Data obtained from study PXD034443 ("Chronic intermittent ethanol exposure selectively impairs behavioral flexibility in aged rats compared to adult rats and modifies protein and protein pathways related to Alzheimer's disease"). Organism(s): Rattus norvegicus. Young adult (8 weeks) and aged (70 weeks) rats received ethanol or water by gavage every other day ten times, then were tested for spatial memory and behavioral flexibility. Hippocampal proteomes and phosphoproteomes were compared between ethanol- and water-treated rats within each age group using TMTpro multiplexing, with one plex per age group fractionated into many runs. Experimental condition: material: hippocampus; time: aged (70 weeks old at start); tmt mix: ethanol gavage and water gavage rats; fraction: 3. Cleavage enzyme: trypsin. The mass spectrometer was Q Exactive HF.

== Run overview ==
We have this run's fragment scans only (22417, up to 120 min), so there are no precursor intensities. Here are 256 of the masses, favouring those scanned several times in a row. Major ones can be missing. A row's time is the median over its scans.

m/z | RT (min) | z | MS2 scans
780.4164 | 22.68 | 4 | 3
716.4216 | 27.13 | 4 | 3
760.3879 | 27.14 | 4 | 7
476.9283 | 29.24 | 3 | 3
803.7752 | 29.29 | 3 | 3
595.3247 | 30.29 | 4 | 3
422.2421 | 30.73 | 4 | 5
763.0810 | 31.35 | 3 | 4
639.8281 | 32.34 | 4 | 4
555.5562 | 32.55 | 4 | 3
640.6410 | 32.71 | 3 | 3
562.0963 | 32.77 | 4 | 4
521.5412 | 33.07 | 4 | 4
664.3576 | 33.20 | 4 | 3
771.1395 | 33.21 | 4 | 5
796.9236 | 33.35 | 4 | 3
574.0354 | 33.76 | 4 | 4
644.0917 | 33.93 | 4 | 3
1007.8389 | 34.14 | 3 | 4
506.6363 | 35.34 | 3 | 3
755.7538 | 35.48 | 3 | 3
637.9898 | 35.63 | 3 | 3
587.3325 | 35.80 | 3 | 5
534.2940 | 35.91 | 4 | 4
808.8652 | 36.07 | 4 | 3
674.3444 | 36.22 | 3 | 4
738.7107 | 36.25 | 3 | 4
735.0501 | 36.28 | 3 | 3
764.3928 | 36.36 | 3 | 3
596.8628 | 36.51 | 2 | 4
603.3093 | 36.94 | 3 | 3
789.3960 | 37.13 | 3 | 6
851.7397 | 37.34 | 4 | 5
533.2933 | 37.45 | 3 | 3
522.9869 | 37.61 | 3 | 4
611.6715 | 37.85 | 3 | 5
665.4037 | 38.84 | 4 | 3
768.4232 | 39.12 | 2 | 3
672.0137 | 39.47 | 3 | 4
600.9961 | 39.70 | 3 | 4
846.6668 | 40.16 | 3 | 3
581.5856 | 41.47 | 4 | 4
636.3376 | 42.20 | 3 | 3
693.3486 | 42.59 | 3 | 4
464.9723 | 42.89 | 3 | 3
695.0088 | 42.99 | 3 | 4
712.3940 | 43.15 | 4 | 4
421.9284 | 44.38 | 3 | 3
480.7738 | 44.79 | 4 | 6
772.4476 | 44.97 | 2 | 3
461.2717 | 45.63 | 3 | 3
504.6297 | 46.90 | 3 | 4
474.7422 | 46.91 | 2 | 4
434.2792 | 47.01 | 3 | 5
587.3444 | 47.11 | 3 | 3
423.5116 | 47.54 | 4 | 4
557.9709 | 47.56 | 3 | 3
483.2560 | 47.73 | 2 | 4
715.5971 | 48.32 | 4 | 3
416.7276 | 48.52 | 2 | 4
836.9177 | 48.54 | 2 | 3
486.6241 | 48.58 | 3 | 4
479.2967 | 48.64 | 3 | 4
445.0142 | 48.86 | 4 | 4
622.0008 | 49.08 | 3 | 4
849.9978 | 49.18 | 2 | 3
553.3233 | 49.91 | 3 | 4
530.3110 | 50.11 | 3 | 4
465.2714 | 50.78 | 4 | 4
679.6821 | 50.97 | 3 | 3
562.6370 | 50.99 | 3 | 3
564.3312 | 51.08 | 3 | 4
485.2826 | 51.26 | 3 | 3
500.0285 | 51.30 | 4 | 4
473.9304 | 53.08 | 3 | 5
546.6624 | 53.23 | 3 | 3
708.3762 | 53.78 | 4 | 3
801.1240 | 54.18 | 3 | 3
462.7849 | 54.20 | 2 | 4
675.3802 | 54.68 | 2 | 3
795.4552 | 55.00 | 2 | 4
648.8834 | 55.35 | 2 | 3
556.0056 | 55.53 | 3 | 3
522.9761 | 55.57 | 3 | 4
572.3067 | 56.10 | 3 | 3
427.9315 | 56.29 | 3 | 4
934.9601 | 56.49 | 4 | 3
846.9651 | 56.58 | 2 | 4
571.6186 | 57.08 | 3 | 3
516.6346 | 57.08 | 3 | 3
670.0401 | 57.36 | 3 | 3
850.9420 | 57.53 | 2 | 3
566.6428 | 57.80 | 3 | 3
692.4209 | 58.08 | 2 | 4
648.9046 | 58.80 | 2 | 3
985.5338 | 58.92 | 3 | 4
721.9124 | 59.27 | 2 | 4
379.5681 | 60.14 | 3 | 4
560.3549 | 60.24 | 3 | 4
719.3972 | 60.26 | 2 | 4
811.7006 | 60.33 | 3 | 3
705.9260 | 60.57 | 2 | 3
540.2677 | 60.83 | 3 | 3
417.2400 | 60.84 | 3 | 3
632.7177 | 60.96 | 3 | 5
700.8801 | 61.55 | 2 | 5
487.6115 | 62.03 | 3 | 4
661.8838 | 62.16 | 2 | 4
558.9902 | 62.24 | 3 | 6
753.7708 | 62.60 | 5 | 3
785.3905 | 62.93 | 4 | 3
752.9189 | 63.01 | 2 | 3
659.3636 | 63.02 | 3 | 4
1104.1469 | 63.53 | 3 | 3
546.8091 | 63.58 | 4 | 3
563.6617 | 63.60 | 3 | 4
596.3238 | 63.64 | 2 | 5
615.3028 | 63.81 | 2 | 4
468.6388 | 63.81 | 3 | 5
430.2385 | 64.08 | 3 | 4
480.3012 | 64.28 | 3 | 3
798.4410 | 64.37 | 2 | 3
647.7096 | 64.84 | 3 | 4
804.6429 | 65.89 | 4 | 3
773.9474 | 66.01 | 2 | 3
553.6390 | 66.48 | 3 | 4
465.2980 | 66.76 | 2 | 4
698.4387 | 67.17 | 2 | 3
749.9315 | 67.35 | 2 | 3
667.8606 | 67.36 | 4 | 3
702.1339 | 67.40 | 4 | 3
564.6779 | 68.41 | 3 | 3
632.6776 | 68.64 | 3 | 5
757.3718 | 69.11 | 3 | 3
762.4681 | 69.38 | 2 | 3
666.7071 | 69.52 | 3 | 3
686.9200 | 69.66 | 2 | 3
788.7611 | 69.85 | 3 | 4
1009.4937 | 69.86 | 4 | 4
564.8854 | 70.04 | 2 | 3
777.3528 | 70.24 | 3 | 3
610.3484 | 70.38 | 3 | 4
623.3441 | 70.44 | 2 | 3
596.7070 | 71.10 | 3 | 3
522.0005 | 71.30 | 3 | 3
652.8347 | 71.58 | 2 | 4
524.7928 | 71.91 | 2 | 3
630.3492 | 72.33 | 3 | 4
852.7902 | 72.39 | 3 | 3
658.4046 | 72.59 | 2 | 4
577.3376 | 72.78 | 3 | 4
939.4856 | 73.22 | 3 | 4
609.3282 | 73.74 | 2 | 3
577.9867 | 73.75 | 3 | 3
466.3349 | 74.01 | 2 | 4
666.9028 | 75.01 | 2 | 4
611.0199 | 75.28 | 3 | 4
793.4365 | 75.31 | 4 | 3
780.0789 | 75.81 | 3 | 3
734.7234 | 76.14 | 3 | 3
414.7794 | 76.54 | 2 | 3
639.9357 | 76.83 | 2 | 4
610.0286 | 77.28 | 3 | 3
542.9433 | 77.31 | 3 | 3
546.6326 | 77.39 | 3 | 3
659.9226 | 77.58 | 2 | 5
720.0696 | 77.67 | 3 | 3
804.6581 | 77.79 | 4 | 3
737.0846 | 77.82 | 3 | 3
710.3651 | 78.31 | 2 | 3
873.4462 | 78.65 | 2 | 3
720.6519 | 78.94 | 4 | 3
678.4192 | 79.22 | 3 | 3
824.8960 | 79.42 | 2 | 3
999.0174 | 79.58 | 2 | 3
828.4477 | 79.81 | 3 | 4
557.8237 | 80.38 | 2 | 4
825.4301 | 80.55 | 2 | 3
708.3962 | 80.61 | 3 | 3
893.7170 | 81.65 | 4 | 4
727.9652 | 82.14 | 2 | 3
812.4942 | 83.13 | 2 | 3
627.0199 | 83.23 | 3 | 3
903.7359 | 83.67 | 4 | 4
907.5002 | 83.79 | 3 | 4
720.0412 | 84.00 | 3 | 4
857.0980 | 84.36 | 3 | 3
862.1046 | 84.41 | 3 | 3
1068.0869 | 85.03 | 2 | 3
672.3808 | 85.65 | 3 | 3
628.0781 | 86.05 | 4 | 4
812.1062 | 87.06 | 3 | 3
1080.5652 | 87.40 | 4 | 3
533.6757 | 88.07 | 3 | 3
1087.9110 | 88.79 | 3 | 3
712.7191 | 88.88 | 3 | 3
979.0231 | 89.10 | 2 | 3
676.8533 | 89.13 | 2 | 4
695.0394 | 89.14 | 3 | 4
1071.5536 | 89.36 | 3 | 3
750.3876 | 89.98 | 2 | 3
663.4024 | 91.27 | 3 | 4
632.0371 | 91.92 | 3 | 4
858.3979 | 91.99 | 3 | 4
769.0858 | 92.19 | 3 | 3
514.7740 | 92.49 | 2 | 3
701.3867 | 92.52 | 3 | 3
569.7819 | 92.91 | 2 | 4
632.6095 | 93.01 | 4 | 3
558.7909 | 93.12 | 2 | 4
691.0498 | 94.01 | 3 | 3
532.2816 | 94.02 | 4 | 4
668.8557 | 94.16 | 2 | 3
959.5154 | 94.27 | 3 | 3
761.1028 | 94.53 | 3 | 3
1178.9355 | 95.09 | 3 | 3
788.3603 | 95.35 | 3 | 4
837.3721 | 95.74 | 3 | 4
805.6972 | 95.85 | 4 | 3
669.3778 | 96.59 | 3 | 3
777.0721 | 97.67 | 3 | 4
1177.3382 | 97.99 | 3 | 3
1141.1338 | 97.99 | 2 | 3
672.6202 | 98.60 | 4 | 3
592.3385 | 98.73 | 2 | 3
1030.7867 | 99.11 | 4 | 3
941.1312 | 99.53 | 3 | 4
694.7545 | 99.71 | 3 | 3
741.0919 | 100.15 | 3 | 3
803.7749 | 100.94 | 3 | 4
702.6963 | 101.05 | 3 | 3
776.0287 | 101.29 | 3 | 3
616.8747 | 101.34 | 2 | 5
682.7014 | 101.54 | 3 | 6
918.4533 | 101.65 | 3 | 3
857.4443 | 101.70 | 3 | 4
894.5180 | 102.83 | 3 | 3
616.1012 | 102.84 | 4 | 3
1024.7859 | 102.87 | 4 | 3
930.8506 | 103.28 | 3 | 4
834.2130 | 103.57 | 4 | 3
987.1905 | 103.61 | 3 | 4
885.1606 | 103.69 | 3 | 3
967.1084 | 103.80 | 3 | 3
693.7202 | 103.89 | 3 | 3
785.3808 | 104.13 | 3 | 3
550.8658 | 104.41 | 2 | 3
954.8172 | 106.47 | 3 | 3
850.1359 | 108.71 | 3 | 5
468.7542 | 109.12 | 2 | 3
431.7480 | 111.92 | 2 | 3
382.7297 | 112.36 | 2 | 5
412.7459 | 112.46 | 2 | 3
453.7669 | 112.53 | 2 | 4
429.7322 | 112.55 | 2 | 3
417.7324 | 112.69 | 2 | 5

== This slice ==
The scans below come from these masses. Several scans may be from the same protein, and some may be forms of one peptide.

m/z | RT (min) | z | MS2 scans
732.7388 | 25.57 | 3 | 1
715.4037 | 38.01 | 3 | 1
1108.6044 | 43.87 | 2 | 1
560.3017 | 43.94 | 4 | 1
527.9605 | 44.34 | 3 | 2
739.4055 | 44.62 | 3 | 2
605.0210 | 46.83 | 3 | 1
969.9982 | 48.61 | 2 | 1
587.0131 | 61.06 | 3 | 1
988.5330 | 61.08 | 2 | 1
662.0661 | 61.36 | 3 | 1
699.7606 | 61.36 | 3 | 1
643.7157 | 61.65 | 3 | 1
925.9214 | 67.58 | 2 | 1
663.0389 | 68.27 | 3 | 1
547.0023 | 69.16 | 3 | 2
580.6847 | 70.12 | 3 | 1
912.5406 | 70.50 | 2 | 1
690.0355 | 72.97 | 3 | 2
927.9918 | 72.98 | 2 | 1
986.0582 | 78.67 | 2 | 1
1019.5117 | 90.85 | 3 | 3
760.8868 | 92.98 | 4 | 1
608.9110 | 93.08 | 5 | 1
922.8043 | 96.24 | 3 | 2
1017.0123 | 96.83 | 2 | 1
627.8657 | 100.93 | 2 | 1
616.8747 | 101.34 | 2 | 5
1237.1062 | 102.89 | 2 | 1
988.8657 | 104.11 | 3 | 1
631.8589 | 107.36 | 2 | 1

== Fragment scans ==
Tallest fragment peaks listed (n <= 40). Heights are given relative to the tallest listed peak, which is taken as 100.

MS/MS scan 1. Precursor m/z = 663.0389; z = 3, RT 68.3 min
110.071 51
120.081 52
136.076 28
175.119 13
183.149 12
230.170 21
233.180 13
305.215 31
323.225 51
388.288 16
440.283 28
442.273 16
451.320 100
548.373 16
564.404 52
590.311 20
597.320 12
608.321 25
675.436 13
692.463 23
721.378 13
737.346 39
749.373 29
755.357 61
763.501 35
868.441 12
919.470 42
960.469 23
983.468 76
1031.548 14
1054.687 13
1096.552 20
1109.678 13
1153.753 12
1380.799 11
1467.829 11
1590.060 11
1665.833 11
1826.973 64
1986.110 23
Best hit: [TMTpro]-DSTM[Oxidation]LDLQAQLK[TMTpro]
How sure: 0.99
Fragment matches: intact tag (305.215); y1 (451.320); y2 (564.404); b3-18 (590.311); b3 (608.321); y3-17 (675.436); y3 (692.463); b4-18 (737.346); b4 (755.357); y4 (763.501); b5 (868.441); b6-64 (919.470); b6 (983.468); b7 (1096.552)

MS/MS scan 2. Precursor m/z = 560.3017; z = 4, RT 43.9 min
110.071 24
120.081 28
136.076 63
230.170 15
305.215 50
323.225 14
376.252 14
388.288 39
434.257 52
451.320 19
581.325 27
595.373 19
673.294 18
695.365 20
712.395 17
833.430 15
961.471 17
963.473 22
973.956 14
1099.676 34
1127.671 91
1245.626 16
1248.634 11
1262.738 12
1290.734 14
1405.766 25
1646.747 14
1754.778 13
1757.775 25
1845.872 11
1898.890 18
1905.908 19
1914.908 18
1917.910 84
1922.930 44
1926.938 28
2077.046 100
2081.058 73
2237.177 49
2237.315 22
Best hit: [TMTpro]-EFNK[TMTpro]YDTDGSK[TMTpro] + a sodium ion in place of a proton (+21.982 Da) (site open)
How sure: 0.90
Fragment matches: imm. F (120.081); imm. Y (136.076); intact tag (305.215); b1 (434.257); y1 (451.320); b2 (581.325); y3 (595.373); b3 (695.365); y5 (833.430); a4 (1099.676); b4 (1127.671); a5 (1262.738); b5 (1290.734); b6 (1405.766)

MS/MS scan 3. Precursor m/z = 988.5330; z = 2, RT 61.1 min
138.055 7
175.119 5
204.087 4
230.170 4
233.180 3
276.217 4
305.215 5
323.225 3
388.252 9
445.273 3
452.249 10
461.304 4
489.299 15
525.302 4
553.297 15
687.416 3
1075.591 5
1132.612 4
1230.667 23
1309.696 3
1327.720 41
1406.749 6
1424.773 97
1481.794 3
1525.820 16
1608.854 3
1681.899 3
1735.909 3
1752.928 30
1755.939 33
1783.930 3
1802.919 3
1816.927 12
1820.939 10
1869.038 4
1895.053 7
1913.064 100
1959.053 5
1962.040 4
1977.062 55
Best hit: [TMTpro]-M[Oxidation]TPPPGPQYGVGSVLR
How sure: 0.90
Fragment matches: y1 (175.119); intact tag (305.215); b1 (452.249); b2-64 (489.299); a2 (525.302); b2 (553.297); y7 (687.416); y10 (1075.591); y11 (1132.612); y13-17 (1309.696); y14-17 (1406.749); b15-18 (1783.930)

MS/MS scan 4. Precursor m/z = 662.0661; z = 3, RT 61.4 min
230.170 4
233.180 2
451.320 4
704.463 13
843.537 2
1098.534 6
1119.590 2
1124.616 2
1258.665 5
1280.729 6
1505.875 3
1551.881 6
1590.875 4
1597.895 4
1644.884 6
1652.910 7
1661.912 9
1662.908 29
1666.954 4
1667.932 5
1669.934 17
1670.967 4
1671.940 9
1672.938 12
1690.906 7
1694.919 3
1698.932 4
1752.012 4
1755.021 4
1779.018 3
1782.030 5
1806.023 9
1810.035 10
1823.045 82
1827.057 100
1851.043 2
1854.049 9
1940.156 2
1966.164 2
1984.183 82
Best hit: [TMTpro]-GVGYTQTLRPGVK[TMTpro]
How sure: 0.70
Also possible: something else 0.30
Fragment matches: y1 (451.320); y4 (704.463); y5-17 (843.537); b8 (1124.616); b9 (1280.729); y11-18 (1505.875); precursor (1984.183)

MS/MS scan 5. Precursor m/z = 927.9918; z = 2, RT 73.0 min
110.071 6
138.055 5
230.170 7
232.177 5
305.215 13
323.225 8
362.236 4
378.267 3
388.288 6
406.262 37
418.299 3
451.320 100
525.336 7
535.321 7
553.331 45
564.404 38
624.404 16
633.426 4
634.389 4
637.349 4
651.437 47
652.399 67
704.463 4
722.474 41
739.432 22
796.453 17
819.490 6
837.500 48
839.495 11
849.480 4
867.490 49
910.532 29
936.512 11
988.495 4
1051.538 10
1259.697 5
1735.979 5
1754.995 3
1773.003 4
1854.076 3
Best hit: [TMTpro]-TFVSGAC[Trioxidation]DASIK[TMTpro]
How sure: 0.90
Fragment matches: intact tag (305.215); a1 (378.267); b1 (406.262); y1 (451.320); a2 (525.336); b2-18 (535.321); b2 (553.331); y2 (564.404); a3 (624.404); y3-18 (633.426); b3-18 (634.389); y3 (651.437); b3 (652.399); y4-18 (704.463); y4 (722.474); b4 (739.432); b5 (796.453); y5-18 (819.490); y5 (837.500); a6 (839.495); b6-18 (849.480); b6 (867.490); y6 (988.495)

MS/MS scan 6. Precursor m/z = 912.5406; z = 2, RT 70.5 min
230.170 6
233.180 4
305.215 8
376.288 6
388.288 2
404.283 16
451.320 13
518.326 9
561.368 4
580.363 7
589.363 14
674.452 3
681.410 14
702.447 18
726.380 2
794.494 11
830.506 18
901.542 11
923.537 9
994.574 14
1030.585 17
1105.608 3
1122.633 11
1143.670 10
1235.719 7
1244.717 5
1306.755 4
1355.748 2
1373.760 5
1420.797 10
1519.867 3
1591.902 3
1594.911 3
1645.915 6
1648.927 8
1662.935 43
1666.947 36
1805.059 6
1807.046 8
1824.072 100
Best hit: [TMTpro]-VNALQAELTEK[TMTpro]
How sure: 0.99
Fragment matches: intact tag (305.215); a1 (376.288); b1 (404.283); y1 (451.320); b2 (518.326); a3 (561.368); y2 (580.363); b3 (589.363); a4 (674.452); y3 (681.410); b4 (702.447); y4 (794.494); b5 (830.506); b6 (901.542); y5 (923.537); y6 (994.574); b7 (1030.585); y7-17 (1105.608); y7 (1122.633); b8 (1143.670); y8 (1235.719); b9 (1244.717); y9 (1306.755); b10-18 (1355.748); b10 (1373.760); y10 (1420.797); precursor (1824.072)

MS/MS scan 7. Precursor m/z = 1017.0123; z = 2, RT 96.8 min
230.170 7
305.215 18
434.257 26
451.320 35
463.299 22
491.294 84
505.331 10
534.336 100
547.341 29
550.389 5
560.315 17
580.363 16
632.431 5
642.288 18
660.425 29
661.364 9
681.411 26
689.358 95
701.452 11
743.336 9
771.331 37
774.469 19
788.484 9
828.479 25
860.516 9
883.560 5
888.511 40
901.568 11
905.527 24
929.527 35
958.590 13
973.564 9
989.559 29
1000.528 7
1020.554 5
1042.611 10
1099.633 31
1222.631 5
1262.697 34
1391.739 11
Best hit: [TMTpro]-WC[Trioxidation]EYGLTFTEK[TMTpro]
How sure: 0.90
Fragment matches: intact tag (305.215); y1 (451.320); a1 (463.299); b1 (491.294); y2 (580.363); b2 (642.288); y3 (681.411); a3 (743.336); b3 (771.331); y4 (828.479); y5 (929.527); y6 (1042.611); y7 (1099.633); y8 (1262.697); y9 (1391.739)

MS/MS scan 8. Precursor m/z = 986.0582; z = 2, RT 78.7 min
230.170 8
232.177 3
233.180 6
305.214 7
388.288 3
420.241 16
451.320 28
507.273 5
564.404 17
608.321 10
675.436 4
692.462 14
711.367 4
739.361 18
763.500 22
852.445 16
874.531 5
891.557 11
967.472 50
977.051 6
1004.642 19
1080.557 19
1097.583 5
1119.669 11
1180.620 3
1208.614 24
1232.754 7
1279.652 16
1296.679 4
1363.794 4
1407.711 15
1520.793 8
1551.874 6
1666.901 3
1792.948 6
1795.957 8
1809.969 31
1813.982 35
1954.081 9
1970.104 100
Compared with scan 1, the neutral mass is about 15.99 Da lighter. The peaks in common include scan 1's b3, y1, y2, y3 and y4. Shifted by that mass: that scan's b4 to 739.361, b5 to 852.445, b6 to 967.472, b7 to 1080.557.
Best hit: [TMTpro]-DSTMLDLQAQLK[TMTpro]
How sure: 0.99
Fragment matches: intact tag (305.214); b1 (420.241); y1 (451.320); b2 (507.273); y2 (564.404); b3 (608.321); y3-17 (675.436); y3 (692.462); a4 (711.367); b4 (739.361); y4 (763.500); b5 (852.445); y5-17 (874.531); y5 (891.557); b6 (967.472); precursor-18^2 (977.051); y6 (1004.642); b7 (1080.557); y7 (1119.669); a8 (1180.620); b8 (1208.614); y8 (1232.754); b9 (1279.652); y9 (1363.794); b10 (1407.711); b11 (1520.793); y11 (1551.874)

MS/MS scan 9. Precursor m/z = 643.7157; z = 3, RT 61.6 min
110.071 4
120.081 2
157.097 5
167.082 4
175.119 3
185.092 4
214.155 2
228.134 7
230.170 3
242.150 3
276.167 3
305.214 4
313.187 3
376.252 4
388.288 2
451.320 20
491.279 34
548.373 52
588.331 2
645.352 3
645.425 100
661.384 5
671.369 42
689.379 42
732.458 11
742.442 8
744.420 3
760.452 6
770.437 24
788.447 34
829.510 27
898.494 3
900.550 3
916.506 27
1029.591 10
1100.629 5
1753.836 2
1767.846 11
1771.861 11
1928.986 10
Best hit: [TMTpro]-ADPTVQLAPSPPK[TMTpro]
How sure: 0.99
Fragment matches: int PS-28 (157.097); int PS-18 (167.082); int PS (185.092); int QL-28 (214.155); int VQ (228.134); int QL (242.150); intact tag (305.214); int QLA (313.187); b1 (376.252); y1 (451.320); b2 (491.279); y2 (548.373); b3 (588.331); y3 (645.425); a4 (661.384); b4-18 (671.369); b4 (689.379); y4 (732.458); a5 (760.452); b5-18 (770.437); b5 (788.447); y5 (829.510); b6-18 (898.494); y6 (900.550); b6 (916.506); b7 (1029.591); b8 (1100.629)

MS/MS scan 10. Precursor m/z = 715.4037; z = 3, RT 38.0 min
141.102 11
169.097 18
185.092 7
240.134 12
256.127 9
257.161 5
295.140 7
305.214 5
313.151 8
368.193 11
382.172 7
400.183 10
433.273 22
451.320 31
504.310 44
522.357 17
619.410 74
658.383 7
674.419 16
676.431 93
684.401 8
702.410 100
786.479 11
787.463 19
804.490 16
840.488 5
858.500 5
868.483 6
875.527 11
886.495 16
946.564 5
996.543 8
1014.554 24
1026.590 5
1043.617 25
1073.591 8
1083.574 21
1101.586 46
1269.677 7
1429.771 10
Best hit: [TMTpro]-QAPTPSQSPAAQGPAK[TMTpro]
How sure: 0.99
Fragment matches: int AP-28 (141.102); int AP (169.097); int PS (185.092); int PAA (240.134); int SPA (256.127); int PSQ-18 (295.140); intact tag (305.214); int PSQ (313.151); int PAAQ (368.193); int PSQS (400.183); b1 (433.273); y1 (451.320); b2 (504.310); y2 (522.357); y3 (619.410); a4 (674.419); y4 (676.431); b4-18 (684.401); b4 (702.410); y5-17 (787.463); y5 (804.490); y6-17 (858.500); b6-18 (868.483); y6 (875.527); b6 (886.495); y7 (946.564); b7-18 (996.543); b7 (1014.554); y8-17 (1026.590); y8 (1043.617); a8 (1073.591); b8-18 (1083.574); b8 (1101.586); b10 (1269.677)

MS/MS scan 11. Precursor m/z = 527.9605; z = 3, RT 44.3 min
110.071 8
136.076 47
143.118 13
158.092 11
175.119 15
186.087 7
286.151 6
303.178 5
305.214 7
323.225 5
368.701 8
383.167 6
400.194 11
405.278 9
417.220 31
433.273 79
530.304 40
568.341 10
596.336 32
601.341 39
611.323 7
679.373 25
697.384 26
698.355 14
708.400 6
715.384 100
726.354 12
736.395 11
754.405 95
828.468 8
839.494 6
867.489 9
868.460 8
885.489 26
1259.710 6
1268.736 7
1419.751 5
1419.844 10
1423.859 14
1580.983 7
Best hit: [TMTpro]-QYTGINAINQR
How sure: 0.99
Fragment matches: imm. Y (136.076); y1-17 (158.092); y1 (175.119); int NA (186.087); y2-17 (286.151); y2 (303.178); intact tag (305.214); y3-17 (400.194); a1 (405.278); y3 (417.220); b1 (433.273); y4 (530.304); a2 (568.341); b2 (596.336); y5 (601.341); b3-18 (679.373); b3 (697.384); y6-17 (698.355); y6 (715.384); b4-18 (736.395); b4 (754.405); y7 (828.468); a5 (839.494); b5 (867.489); y8-17 (868.460); y8 (885.489)

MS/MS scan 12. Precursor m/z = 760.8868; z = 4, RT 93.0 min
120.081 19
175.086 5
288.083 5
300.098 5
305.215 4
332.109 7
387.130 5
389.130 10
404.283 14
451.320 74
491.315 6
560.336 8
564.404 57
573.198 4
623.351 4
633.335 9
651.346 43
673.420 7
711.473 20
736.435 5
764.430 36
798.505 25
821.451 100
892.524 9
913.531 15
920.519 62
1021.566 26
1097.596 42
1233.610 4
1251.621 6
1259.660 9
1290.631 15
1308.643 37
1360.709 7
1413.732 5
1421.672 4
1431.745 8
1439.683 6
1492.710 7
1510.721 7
Best hit: [TMTpro]-VSC[Carbamidomethyl]LGVTDDGMAVATGSW[Oxidation]DSFLK[TMTpro]
How sure: 0.95
Fragment matches: imm. F (120.081); int DDG (288.083); intact tag (305.215); int TDD (332.109); int TDDG (389.130); b1 (404.283); y1 (451.320); b2 (491.315); y2 (564.404); a3 (623.351); b3-18 (633.335); b3 (651.346); y3 (711.473); a4 (736.435); b4 (764.430); y4 (798.505); b5 (821.451); a6 (892.524); y5 (913.531); b6 (920.519); b7 (1021.566); y6-18 (1097.596); b9-18 (1233.610); b9 (1251.621); y8 (1259.660); b10-18 (1290.631); b10 (1308.643); y9 (1360.709); y10-18 (1413.732); b11-18 (1421.672); y10 (1431.745); b11 (1439.683); b12-18 (1492.710); b12 (1510.721)

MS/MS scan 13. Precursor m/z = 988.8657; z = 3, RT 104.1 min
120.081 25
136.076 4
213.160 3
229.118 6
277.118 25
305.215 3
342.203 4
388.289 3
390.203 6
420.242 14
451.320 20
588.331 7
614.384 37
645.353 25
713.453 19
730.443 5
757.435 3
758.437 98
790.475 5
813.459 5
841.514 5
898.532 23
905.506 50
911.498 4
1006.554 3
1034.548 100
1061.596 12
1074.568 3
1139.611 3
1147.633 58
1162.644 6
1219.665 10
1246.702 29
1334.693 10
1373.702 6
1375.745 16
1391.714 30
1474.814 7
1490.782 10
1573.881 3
Best hit: [TMTpro]-DPAGIFELVEVVGN[Deamidated]GTYGQVYK[TMTpro]
How sure: 0.99
Fragment matches: imm. F (120.081); imm. Y (136.076); int LV (213.160); int VE (229.118); int FE (277.118); intact tag (305.215); int ELV (342.203); int IFE (390.203); b1 (420.242); y1 (451.320); b3 (588.331); y2 (614.384); b4 (645.353); y3 (713.453); a5 (730.443); b5 (758.437); y4 (841.514); y5 (898.532); b6 (905.506); a7 (1006.554); b7 (1034.548); y6 (1061.596); b8 (1147.633); y7 (1162.644); y8 (1219.665); b9 (1246.702); y9 (1334.693); y10-18 (1373.702); b10 (1375.745); y10 (1391.714); b11 (1474.814); y11 (1490.782); b12 (1573.881)

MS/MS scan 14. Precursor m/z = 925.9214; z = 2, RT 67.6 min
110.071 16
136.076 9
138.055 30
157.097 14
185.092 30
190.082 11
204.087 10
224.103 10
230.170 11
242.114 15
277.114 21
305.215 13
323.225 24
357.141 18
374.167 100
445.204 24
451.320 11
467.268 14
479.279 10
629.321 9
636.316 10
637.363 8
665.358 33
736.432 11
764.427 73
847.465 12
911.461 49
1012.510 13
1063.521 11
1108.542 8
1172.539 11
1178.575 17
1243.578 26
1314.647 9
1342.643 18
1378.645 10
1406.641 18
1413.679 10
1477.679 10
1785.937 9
Best hit: [TMTpro]-SSWVM[Oxidation]TC[Carbamidomethyl]AYAPSGN
How sure: 0.99
Fragment matches: imm. Y (136.076); int PS-28 (157.097); int PS (185.092); y2 (190.082); int PSG-18 (224.103); int PSG (242.114); y3 (277.114); intact tag (305.215); y4-17 (357.141); y4 (374.167); y5 (445.204); b2 (479.279); a3 (637.363); b3 (665.358); a4 (736.432); b4 (764.427); b5-64 (847.465); b5 (911.461); b6 (1012.510); b7-64 (1108.542); b7 (1172.539); b8 (1243.578); b9-64 (1342.643); a9 (1378.645); b9 (1406.641); b10-64 (1413.679); b10 (1477.679)

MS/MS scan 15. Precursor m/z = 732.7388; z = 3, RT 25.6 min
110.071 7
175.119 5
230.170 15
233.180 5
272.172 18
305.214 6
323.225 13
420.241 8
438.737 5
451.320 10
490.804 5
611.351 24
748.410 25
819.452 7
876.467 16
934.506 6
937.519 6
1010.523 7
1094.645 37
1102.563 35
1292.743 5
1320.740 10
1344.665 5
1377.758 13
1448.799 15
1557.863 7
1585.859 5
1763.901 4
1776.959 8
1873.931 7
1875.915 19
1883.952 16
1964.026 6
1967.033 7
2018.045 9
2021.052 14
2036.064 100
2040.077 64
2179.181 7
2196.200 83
Best hit: [TMTpro]-DK[TMTpro]GANPEGAHC[Carbamidomethyl]K[TMTpro]
How sure: 0.99
Fragment matches: imm. H (110.071); intact tag (305.214); b1 (420.241); y5^2 (438.737); y1 (451.320); b4^2 (490.804); y2 (611.351); y3 (748.410); y4 (819.452); y5 (876.467); b5 (1094.645); y7 (1102.563); a7 (1292.743); b7 (1320.740); y10 (1344.665); b8 (1377.758); b9 (1448.799); a10 (1557.863); b10 (1585.859); y11 (1776.959); precursor (2196.200)

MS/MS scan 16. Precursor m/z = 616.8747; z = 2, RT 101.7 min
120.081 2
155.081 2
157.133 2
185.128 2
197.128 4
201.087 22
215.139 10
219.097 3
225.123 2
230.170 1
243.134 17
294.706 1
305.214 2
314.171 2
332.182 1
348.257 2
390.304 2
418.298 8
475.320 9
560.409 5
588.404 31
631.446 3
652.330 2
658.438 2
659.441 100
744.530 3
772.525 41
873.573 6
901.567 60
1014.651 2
Best hit: [TMTpro]-LGLALELEA
How sure: 0.99
Fragment matches: int LA-28 (157.133); int LA (185.128); y2-18 (201.087); int LE-28 (215.139); y2 (219.097); int LE-18 (225.123); int LE (243.134); intact tag (305.214); y3-18 (314.171); y3 (332.182); a1 (390.304); b1 (418.298); b2 (475.320); a3 (560.409); b3 (588.404); a4 (631.446); b4 (659.441); a5 (744.530); b5 (772.525); a6 (873.573); b6 (901.567); b7 (1014.651)

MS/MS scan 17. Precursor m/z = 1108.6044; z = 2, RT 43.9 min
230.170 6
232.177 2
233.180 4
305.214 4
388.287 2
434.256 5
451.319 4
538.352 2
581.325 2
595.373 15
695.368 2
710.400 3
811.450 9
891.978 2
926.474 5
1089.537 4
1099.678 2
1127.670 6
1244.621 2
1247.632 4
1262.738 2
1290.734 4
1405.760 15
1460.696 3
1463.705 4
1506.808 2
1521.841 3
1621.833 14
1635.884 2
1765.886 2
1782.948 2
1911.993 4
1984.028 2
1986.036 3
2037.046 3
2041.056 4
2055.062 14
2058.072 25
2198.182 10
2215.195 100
Relative to scan 2, the neutral mass is about 21.98 Da lighter. The peaks in common include scan 2's b1, b2, b3, b4, b5, b6, y1 and y3. Shifted by that mass: that scan's y5 to 811.450.
Best hit: [TMTpro]-EFNK[TMTpro]YDTDGSK[TMTpro]
How sure: 0.99
Fragment matches: intact tag (305.214); b1 (434.256); y1 (451.319); y2 (538.352); b2 (581.325); y3 (595.373); b3 (695.368); y4 (710.400); y5 (811.450); y10^2 (891.978); y6 (926.474); y7 (1089.537); a4 (1099.678); b4 (1127.670); a5 (1262.738); b5 (1290.734); b6 (1405.760); b7 (1506.808); y8 (1521.841); b8 (1621.833); y9 (1635.884); b10 (1765.886); y10 (1782.948)

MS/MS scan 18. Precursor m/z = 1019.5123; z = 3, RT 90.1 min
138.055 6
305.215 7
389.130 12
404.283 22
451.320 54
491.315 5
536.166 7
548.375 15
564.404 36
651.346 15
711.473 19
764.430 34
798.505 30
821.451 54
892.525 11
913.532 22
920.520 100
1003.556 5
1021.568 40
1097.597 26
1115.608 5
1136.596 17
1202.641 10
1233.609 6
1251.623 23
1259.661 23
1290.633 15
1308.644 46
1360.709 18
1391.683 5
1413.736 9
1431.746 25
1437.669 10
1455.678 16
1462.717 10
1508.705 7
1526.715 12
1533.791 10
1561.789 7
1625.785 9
Relative to scan 12, this peptide measures about 16.00 Da heavier. Shared peaks include scan 12's y1, y2, y3, y4, y5, y8, y9 and y10. Moved by the same mass: scan 12's b11 to 1455.678, b12 to 1526.715.
Best hit: [TMTpro]-VSC[Carbamidomethyl]LGVTDDGM[Oxidation]AVATGSW[Oxidation]DSFLK[TMTpro]
How sure: 0.90
Fragment matches: intact tag (305.215); int TDDG (389.130); b1 (404.283); y1 (451.320); b2 (491.315); y2 (564.404); b3 (651.346); y3 (711.473); b4 (764.430); y4 (798.505); b5 (821.451); a6 (892.525); y5 (913.532); b6 (920.520); b7-18 (1003.556); b7 (1021.568); y6-18 (1097.597); y6 (1115.608); b8 (1136.596); y7 (1202.641); b9-18 (1233.609); b9 (1251.623); y8 (1259.661); b10-18 (1290.633); b10 (1308.644); y9 (1360.709); b11-64 (1391.683); y10-18 (1413.736); y10 (1431.746); b11-18 (1437.669); b11 (1455.678); b12-64 (1462.717); b12-18 (1508.705); b12 (1526.715); b13-64 (1561.789); b13 (1625.785)

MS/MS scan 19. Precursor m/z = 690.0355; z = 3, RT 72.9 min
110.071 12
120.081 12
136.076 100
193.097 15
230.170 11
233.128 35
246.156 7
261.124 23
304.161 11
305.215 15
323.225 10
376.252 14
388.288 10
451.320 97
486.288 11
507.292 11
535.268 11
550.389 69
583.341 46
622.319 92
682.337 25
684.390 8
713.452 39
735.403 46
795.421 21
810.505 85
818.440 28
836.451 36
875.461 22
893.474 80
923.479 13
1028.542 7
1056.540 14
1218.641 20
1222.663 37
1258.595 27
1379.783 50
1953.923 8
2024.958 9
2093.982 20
Best hit: [TMTpro]-AMDITGYSDPYVK[TMTpro]
How sure: 0.99
Fragment matches: imm. Y (136.076); int PY-28 (233.128); int PY (261.124); intact tag (305.215); b1 (376.252); y1 (451.320); b2 (507.292); y2 (550.389); b3 (622.319); y3 (713.452); b4 (735.403); y4 (810.505); b5-18 (818.440); b5 (836.451); b6-18 (875.461); b6 (893.474); a7 (1028.542); b7 (1056.540); b9 (1258.595)

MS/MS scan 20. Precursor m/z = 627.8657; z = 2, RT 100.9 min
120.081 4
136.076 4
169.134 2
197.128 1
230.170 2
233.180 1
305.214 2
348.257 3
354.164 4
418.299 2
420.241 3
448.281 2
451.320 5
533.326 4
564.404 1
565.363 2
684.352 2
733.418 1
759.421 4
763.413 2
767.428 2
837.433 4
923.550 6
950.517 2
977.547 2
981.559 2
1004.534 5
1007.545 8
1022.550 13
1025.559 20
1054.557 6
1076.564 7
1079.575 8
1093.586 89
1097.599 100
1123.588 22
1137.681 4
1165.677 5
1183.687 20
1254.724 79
Best hit: none found

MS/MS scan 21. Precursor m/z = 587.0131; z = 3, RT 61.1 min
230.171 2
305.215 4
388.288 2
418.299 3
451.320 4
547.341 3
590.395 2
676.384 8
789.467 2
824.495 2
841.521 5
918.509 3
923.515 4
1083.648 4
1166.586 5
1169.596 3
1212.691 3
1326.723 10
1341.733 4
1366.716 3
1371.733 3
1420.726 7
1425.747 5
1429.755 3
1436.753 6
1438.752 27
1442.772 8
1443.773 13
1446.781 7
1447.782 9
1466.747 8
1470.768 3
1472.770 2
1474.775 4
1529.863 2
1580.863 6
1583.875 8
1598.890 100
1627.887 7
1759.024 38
Best hit: [TMTpro]-LEEIESFRK[TMTpro]
How sure: 0.90
Fragment matches: intact tag (305.215); b1 (418.299); y1 (451.320); b2 (547.341); y2-17 (590.395); b3 (676.384); b4 (789.467); y4-17 (824.495); y4 (841.521); b5 (918.509); y6 (1083.648); y7 (1212.691); y8 (1341.733); precursor (1759.024)

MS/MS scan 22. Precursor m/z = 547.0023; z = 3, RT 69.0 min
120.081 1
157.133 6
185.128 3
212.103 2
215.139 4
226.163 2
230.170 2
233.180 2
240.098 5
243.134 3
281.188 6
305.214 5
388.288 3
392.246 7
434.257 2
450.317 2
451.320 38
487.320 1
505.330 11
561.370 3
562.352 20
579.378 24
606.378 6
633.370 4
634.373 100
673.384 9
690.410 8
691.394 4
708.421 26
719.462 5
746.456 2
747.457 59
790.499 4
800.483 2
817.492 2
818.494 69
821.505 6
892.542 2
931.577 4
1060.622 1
Best hit: [TMTpro]-SLEIAIEQK[TMTpro]
How sure: 0.99
Fragment matches: int IA-28 (157.133); int IA (185.128); int LE-28 (215.139); y1^2 (226.163); int LE (243.134); intact tag (305.214); b1 (392.246); y1 (451.320); b2-18 (487.320); b2 (505.330); y2-18 (561.370); y2-17 (562.352); y2 (579.378); a3 (606.378); b3 (634.373); y3-18 (690.410); y3-17 (691.394); y3 (708.421); a4 (719.462); b4 (747.457); a5 (790.499); b5-18 (800.483); b5 (818.494); y4 (821.505); y5 (892.542); b6 (931.577); b7 (1060.622)

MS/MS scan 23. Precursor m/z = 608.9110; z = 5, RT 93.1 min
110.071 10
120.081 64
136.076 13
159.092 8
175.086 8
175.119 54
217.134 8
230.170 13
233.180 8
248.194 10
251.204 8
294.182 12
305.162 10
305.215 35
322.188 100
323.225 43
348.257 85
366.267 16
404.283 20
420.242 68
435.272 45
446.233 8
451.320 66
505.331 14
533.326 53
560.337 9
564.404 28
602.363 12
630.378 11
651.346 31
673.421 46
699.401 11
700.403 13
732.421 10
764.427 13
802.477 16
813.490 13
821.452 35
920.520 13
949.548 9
Same neutral mass as scan 12, in a different charge state and at about the same time. A modification may sit on another residue here, which would move the fragments between the two sites. Recurring here: scan 12's b1, b3, b4, b5, b6, y1 and y2.
Best hit: [TMTpro]-VSC[Carbamidomethyl]LGVTDDGM[Oxidation]AVATGSWDSFLK[TMTpro]
How sure: 0.90
Fragment matches: imm. F (120.081); imm. W (159.092); intact tag (305.215); b1 (404.283); y1 (451.320); y2 (564.404); b3 (651.346); b4 (764.427); b5 (821.452); b6 (920.520)

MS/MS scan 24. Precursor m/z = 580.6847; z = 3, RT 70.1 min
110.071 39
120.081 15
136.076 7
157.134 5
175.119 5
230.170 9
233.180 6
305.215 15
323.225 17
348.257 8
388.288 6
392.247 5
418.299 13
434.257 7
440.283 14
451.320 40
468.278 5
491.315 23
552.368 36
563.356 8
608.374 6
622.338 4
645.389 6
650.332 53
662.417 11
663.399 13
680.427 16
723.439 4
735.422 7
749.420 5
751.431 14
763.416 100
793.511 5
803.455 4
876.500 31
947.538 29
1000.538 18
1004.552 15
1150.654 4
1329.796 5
Best hit: [TMTpro]-ESELLALQTK[TMTpro]
How sure: 0.95
Fragment matches: intact tag (305.215); b1 (434.257); y1 (451.320); y2 (552.368); a3 (622.338); y9-17^2 (645.389); b3 (650.332); y3-18 (662.417); y3-17 (663.399); y3 (680.427); a4 (735.422); b4 (763.416); y4 (793.511); b5 (876.500); b6 (947.538)

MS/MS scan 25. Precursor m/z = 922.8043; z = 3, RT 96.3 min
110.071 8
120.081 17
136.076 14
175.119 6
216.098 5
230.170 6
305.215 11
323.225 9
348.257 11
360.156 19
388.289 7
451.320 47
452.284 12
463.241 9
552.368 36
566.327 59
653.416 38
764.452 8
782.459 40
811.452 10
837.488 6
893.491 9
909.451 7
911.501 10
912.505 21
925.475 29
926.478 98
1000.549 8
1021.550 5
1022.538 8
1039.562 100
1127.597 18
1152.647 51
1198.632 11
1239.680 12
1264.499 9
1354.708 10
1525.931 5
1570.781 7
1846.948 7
Best hit: [TMTpro]-FNPFDLISDSEASQEETTK[TMTpro]
How sure: 0.99
Fragment matches: imm. F (120.081); int SQ (216.098); intact tag (305.215); int PFD (360.156); y1 (451.320); b1 (452.284); y2 (552.368); b2 (566.327); y3 (653.416); y4-18 (764.452); y4 (782.459); y5-18 (893.491); y5 (911.501); b5 (925.475); y6-17 (1022.538); y6 (1039.562)

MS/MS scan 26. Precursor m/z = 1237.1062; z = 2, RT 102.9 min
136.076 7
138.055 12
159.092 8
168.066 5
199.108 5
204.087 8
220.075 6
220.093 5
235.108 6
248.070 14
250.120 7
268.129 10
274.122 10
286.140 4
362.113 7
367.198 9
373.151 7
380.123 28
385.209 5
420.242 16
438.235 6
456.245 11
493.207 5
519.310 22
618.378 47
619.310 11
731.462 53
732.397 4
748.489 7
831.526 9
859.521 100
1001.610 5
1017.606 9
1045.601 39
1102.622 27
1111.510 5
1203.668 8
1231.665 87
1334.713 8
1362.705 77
Best hit: [TMTpro]-DVVLQWGEMPTSVAYIC[Carbamidomethyl]SN
How sure: 0.99
Fragment matches: imm. Y (136.076); imm. W (159.092); int PT (199.108); int C[Carbamidomethyl]S-28 (220.075); y2 (220.093); int AY (235.108); int C[Carbamidomethyl]S (248.070); int PTS-18 (268.129); int IC[Carbamidomethyl] (274.122); int PTS (286.140); y3-18 (362.113); int WGE (373.151); y3 (380.123); int PTSV (385.209); b1 (420.242); int PTSVA (456.245); y4 (493.207); b2 (519.310); b3 (618.378); int PTSVAY (619.310); b4 (731.462); a5 (831.526); b5 (859.521); a6 (1017.606); b6 (1045.601); b7 (1102.622); y10 (1111.510); a8 (1203.668); b8 (1231.665); a9 (1334.713); b9 (1362.705)

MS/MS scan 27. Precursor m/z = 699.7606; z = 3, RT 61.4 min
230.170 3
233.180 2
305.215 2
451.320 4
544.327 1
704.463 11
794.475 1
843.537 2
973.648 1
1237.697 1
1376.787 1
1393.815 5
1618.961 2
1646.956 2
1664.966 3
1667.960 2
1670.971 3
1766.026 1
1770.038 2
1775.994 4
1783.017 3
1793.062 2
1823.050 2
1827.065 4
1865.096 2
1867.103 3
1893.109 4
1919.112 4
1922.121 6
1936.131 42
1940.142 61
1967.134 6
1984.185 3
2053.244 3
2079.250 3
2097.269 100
Best hit: [TMTpro]-IGVGYTQTLRPGVK[TMTpro]
How sure: 0.90
Fragment matches: intact tag (305.215); y1 (451.320); y4 (704.463); b5 (794.475); y5-17 (843.537); y6 (973.648); b10-17 (1376.787); b10 (1393.815); a13 (1618.961); b13 (1646.956); precursor (2097.269)

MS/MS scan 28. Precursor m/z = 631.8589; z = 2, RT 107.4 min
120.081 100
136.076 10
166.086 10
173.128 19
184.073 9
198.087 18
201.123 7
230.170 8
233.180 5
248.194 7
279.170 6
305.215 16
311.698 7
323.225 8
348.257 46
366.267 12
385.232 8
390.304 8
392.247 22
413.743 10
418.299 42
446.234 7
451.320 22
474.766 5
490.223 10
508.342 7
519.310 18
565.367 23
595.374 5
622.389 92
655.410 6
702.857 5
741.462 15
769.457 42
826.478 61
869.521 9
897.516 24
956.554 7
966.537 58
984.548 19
Best hit: [TMTpro]-LFGFGASIF
How sure: 0.99
Fragment matches: imm. F (120.081); y1 (166.086); int SI-28 (173.128); int SI (201.123); y2 (279.170); intact tag (305.215); a1 (390.304); b1 (418.299); b2 (565.367); b3 (622.389); a4 (741.462); b4 (769.457); b5 (826.478); a6 (869.521); b6 (897.516); a7 (956.554); b7-18 (966.537); b7 (984.548)

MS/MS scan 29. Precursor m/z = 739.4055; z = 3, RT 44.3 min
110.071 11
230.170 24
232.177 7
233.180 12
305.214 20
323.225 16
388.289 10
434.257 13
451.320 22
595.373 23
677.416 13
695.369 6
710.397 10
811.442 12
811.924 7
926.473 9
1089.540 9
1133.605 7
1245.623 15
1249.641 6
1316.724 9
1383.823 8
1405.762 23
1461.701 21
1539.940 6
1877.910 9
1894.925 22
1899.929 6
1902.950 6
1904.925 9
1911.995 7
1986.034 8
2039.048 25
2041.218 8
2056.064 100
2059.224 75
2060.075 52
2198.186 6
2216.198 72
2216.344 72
The same neutral mass as scan 17, at another charge and at about the same time. Recurring here: scan 17's b3, b6, y1, y3, y4, y5, y6 and y7.
Best hit: [TMTpro]-EFNK[TMTpro]YDTDGSK[TMTpro]
How sure: 0.99
Fragment matches: intact tag (305.214); b1 (434.257); y1 (451.320); y3 (595.373); b3 (695.369); y4 (710.397); y5 (811.442); y6 (926.473); y7 (1089.540); b6 (1405.762); precursor (2216.198)

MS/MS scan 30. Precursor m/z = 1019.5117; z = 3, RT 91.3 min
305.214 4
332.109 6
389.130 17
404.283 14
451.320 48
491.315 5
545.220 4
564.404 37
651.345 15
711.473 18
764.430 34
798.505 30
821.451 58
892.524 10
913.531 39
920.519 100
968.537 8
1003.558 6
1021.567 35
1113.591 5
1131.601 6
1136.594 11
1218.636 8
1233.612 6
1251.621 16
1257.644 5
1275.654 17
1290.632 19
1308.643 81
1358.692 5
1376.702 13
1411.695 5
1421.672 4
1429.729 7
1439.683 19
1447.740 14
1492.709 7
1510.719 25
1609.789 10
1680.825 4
Same precursor as scan 18. A modification may sit on another residue here, which would move the fragments between the two sites. Recurring here: scan 18's b8, b9, b10, y1, y2, y3, y4 and y5.
Best hit: [TMTpro]-VSC[Carbamidomethyl]LGVTDDGMAVATGSW[Dioxidation]DSFLK[TMTpro]
How sure: 0.90
Fragment matches: intact tag (305.214); int TDD (332.109); int TDDG (389.130); b1 (404.283); y1 (451.320); b2 (491.315); y2 (564.404); b3 (651.345); y3 (711.473); b4 (764.430); y4 (798.505); b5 (821.451); a6 (892.524); y5 (913.531); b6 (920.519); b7-18 (1003.558); b7 (1021.567); y6-18 (1113.591); y6 (1131.601); b8 (1136.594); y7 (1218.636); b9-18 (1233.612); b9 (1251.621); y8-18 (1257.644); y8 (1275.654); b10-18 (1290.632); b10 (1308.643); y9-18 (1358.692); y9 (1376.702); a11 (1411.695); b11-18 (1421.672); y10-18 (1429.729); b11 (1439.683); y10 (1447.740); b12-18 (1492.709); b12 (1510.719); b13 (1609.789); b14 (1680.825)

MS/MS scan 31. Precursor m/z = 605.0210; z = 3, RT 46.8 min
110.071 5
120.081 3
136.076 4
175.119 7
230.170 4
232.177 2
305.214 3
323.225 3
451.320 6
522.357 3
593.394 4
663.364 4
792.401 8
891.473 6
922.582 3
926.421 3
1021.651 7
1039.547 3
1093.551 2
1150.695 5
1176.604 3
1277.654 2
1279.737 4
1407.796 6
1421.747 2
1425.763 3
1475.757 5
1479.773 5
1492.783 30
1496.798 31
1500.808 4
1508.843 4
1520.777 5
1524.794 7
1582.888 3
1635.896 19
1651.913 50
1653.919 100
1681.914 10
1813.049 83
Best hit: [TMTpro]-TQEEVMALK[TMTpro]R
How sure: 0.90
Fragment matches: y1 (175.119); intact tag (305.214); b3 (663.364); b4 (792.401); b5 (891.473); y5 (922.582); y6 (1021.651); b7 (1093.551); y7 (1150.695); y8 (1279.737); y9 (1407.796); precursor (1813.049)

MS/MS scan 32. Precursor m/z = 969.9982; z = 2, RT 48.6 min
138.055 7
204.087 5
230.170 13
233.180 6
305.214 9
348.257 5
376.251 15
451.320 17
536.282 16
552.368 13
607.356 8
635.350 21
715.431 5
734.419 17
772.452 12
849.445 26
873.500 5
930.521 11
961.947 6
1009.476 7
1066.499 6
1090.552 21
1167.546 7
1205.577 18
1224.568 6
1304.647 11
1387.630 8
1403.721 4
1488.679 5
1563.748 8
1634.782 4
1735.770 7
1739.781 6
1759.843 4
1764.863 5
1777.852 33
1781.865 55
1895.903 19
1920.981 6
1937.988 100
Best hit: [TMTpro]-AC[Carbamidomethyl]VVDC[Carbamidomethyl]GTGYTK[TMTpro]
How sure: 0.99
Fragment matches: intact tag (305.214); a1 (348.257); b1 (376.251); y1 (451.320); b2 (536.282); y2 (552.368); a3 (607.356); b3 (635.350); y3 (715.431); b4 (734.419); y4 (772.452); b5 (849.445); y5 (873.500); y6 (930.521); b6 (1009.476); b7 (1066.499); y7 (1090.552); b8 (1167.546); y8 (1205.577); b9 (1224.568); y9 (1304.647); b10 (1387.630); y10 (1403.721); b11 (1488.679); y11 (1563.748)

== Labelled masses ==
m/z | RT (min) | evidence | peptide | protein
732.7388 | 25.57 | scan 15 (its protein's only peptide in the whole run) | [TMTpro]-DK[TMTpro]GANPEGAHC[Carbamidomethyl]K[TMTpro] | Pcdhgc3 (rests on one peptide)
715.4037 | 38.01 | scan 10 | [TMTpro]-QAPTPSQSPAAQGPAK[TMTpro] | Pclo
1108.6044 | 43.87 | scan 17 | [TMTpro]-EFNK[TMTpro]YDTDGSK[TMTpro] | Actr3
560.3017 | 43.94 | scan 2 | [TMTpro]-EFNK[TMTpro]YDTDGSK[TMTpro] plus a sodium ion in place of a proton (+21.982 Da), site not determined | Actr3
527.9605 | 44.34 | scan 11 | [TMTpro]-QYTGINAINQR | a variant or close relative of Actr3
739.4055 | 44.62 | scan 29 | [TMTpro]-EFNK[TMTpro]YDTDGSK[TMTpro] | Actr3
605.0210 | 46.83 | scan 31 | [TMTpro]-TQEEVMALK[TMTpro]R | Erc2
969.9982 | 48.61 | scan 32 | [TMTpro]-AC[Carbamidomethyl]VVDC[Carbamidomethyl]GTGYTK[TMTpro] | Actr3
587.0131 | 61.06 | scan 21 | [TMTpro]-LEEIESFRK[TMTpro] | Erc2
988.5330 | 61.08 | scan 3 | [TMTpro]-M[Oxidation]TPPPGPQYGVGSVLR | a variant or close relative of Pclo
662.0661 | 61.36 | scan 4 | [TMTpro]-GVGYTQTLRPGVK[TMTpro] (uncertain) | Vdac2, if the peptide is right
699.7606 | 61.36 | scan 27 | [TMTpro]-IGVGYTQTLRPGVK[TMTpro] | Vdac2
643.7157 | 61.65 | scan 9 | [TMTpro]-ADPTVQLAPSPPK[TMTpro] | Pclo
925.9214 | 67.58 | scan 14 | [TMTpro]-SSWVM[Oxidation]TC[Carbamidomethyl]AYAPSGN | Gnb2 (or a close relative)
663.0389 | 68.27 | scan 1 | [TMTpro]-DSTM[Oxidation]LDLQAQLK[TMTpro] | Erc2
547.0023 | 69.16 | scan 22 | [TMTpro]-SLEIAIEQK[TMTpro] | Erc2
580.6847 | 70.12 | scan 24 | [TMTpro]-ESELLALQTK[TMTpro] | Erc2
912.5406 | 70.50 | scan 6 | [TMTpro]-VNALQAELTEK[TMTpro] | Erc2
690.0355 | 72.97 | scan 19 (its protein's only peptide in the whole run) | [TMTpro]-AMDITGYSDPYVK[TMTpro] | Syt6 (rests on one peptide)
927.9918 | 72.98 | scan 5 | [TMTpro]-TFVSGAC[Trioxidation]DASIK[TMTpro] | Gnb2
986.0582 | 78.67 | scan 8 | [TMTpro]-DSTMLDLQAQLK[TMTpro] | Erc2
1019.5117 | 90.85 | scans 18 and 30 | [TMTpro]-VSC[Carbamidomethyl]LGVTDDGMAVATGSW[Dioxidation]DSFLK[TMTpro] | Gnb2 (or a close relative)
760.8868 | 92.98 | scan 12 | [TMTpro]-VSC[Carbamidomethyl]LGVTDDGMAVATGSW[Oxidation]DSFLK[TMTpro] | Gnb2 (or a close relative)
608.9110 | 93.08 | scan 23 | [TMTpro]-VSC[Carbamidomethyl]LGVTDDGM[Oxidation]AVATGSWDSFLK[TMTpro] | Gnb2 (or a close relative)
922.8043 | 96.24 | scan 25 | [TMTpro]-FNPFDLISDSEASQEETTK[TMTpro] | Pclo
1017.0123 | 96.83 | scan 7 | [TMTpro]-WC[Trioxidation]EYGLTFTEK[TMTpro] | Vdac2
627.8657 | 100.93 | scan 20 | unknown | -
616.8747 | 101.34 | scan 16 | [TMTpro]-LGLALELEA | Vdac2
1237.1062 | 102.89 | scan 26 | [TMTpro]-DVVLQWGEMPTSVAYIC[Carbamidomethyl]SN | Mink1
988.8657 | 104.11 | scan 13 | [TMTpro]-DPAGIFELVEVVGN[Deamidated]GTYGQVYK[TMTpro] | Mink1
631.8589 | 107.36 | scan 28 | [TMTpro]-LFGFGASIF | Pclo

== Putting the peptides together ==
- Scans 1, 6, 8, 21, 22, 24 and 31: 6 peptides of ERC protein 2 (Erc2, Q8K3M6). These scans cover residues 144-155, 447-456, 612-620, 629-639, 666-674 and 883-892 of its 957 residues.
- Scans 2, 11, 17, 29 and 32: 3 peptides of Actin-related protein 3 (Actr3, Q4V7C7) or of its close relatives.
- Scans 3, 9, 10, 25 and 28: 5 peptides of Protein piccolo (Pclo, Q9JKS6) or of its close relatives.
- Scans 5, 12, 14, 18, 23 and 30: 3 peptides of Guanine nucleotide-binding protein G(I)/G(S)/G(T) subunit beta-2 (Gnb2, P54313). These scans cover residues 97-110, 198-209 and 315-337 of its 340 residues. 2 of the peptides could also come from a close relative.
- Scans 7, 16 and 27: 3 peptides of Non-selective voltage-gated ion channel VDAC2 (Vdac2, P81155). These scans cover residues 76-86, 255-268 and 287-295 of its 295 residues. Scan 4 may belong here too.
- Scans 13 and 26: 2 peptides of Misshapen-like kinase 1 (Mink1, F1LP90). These scans cover residues 20-41 and 1250-1268 of its 1336 residues.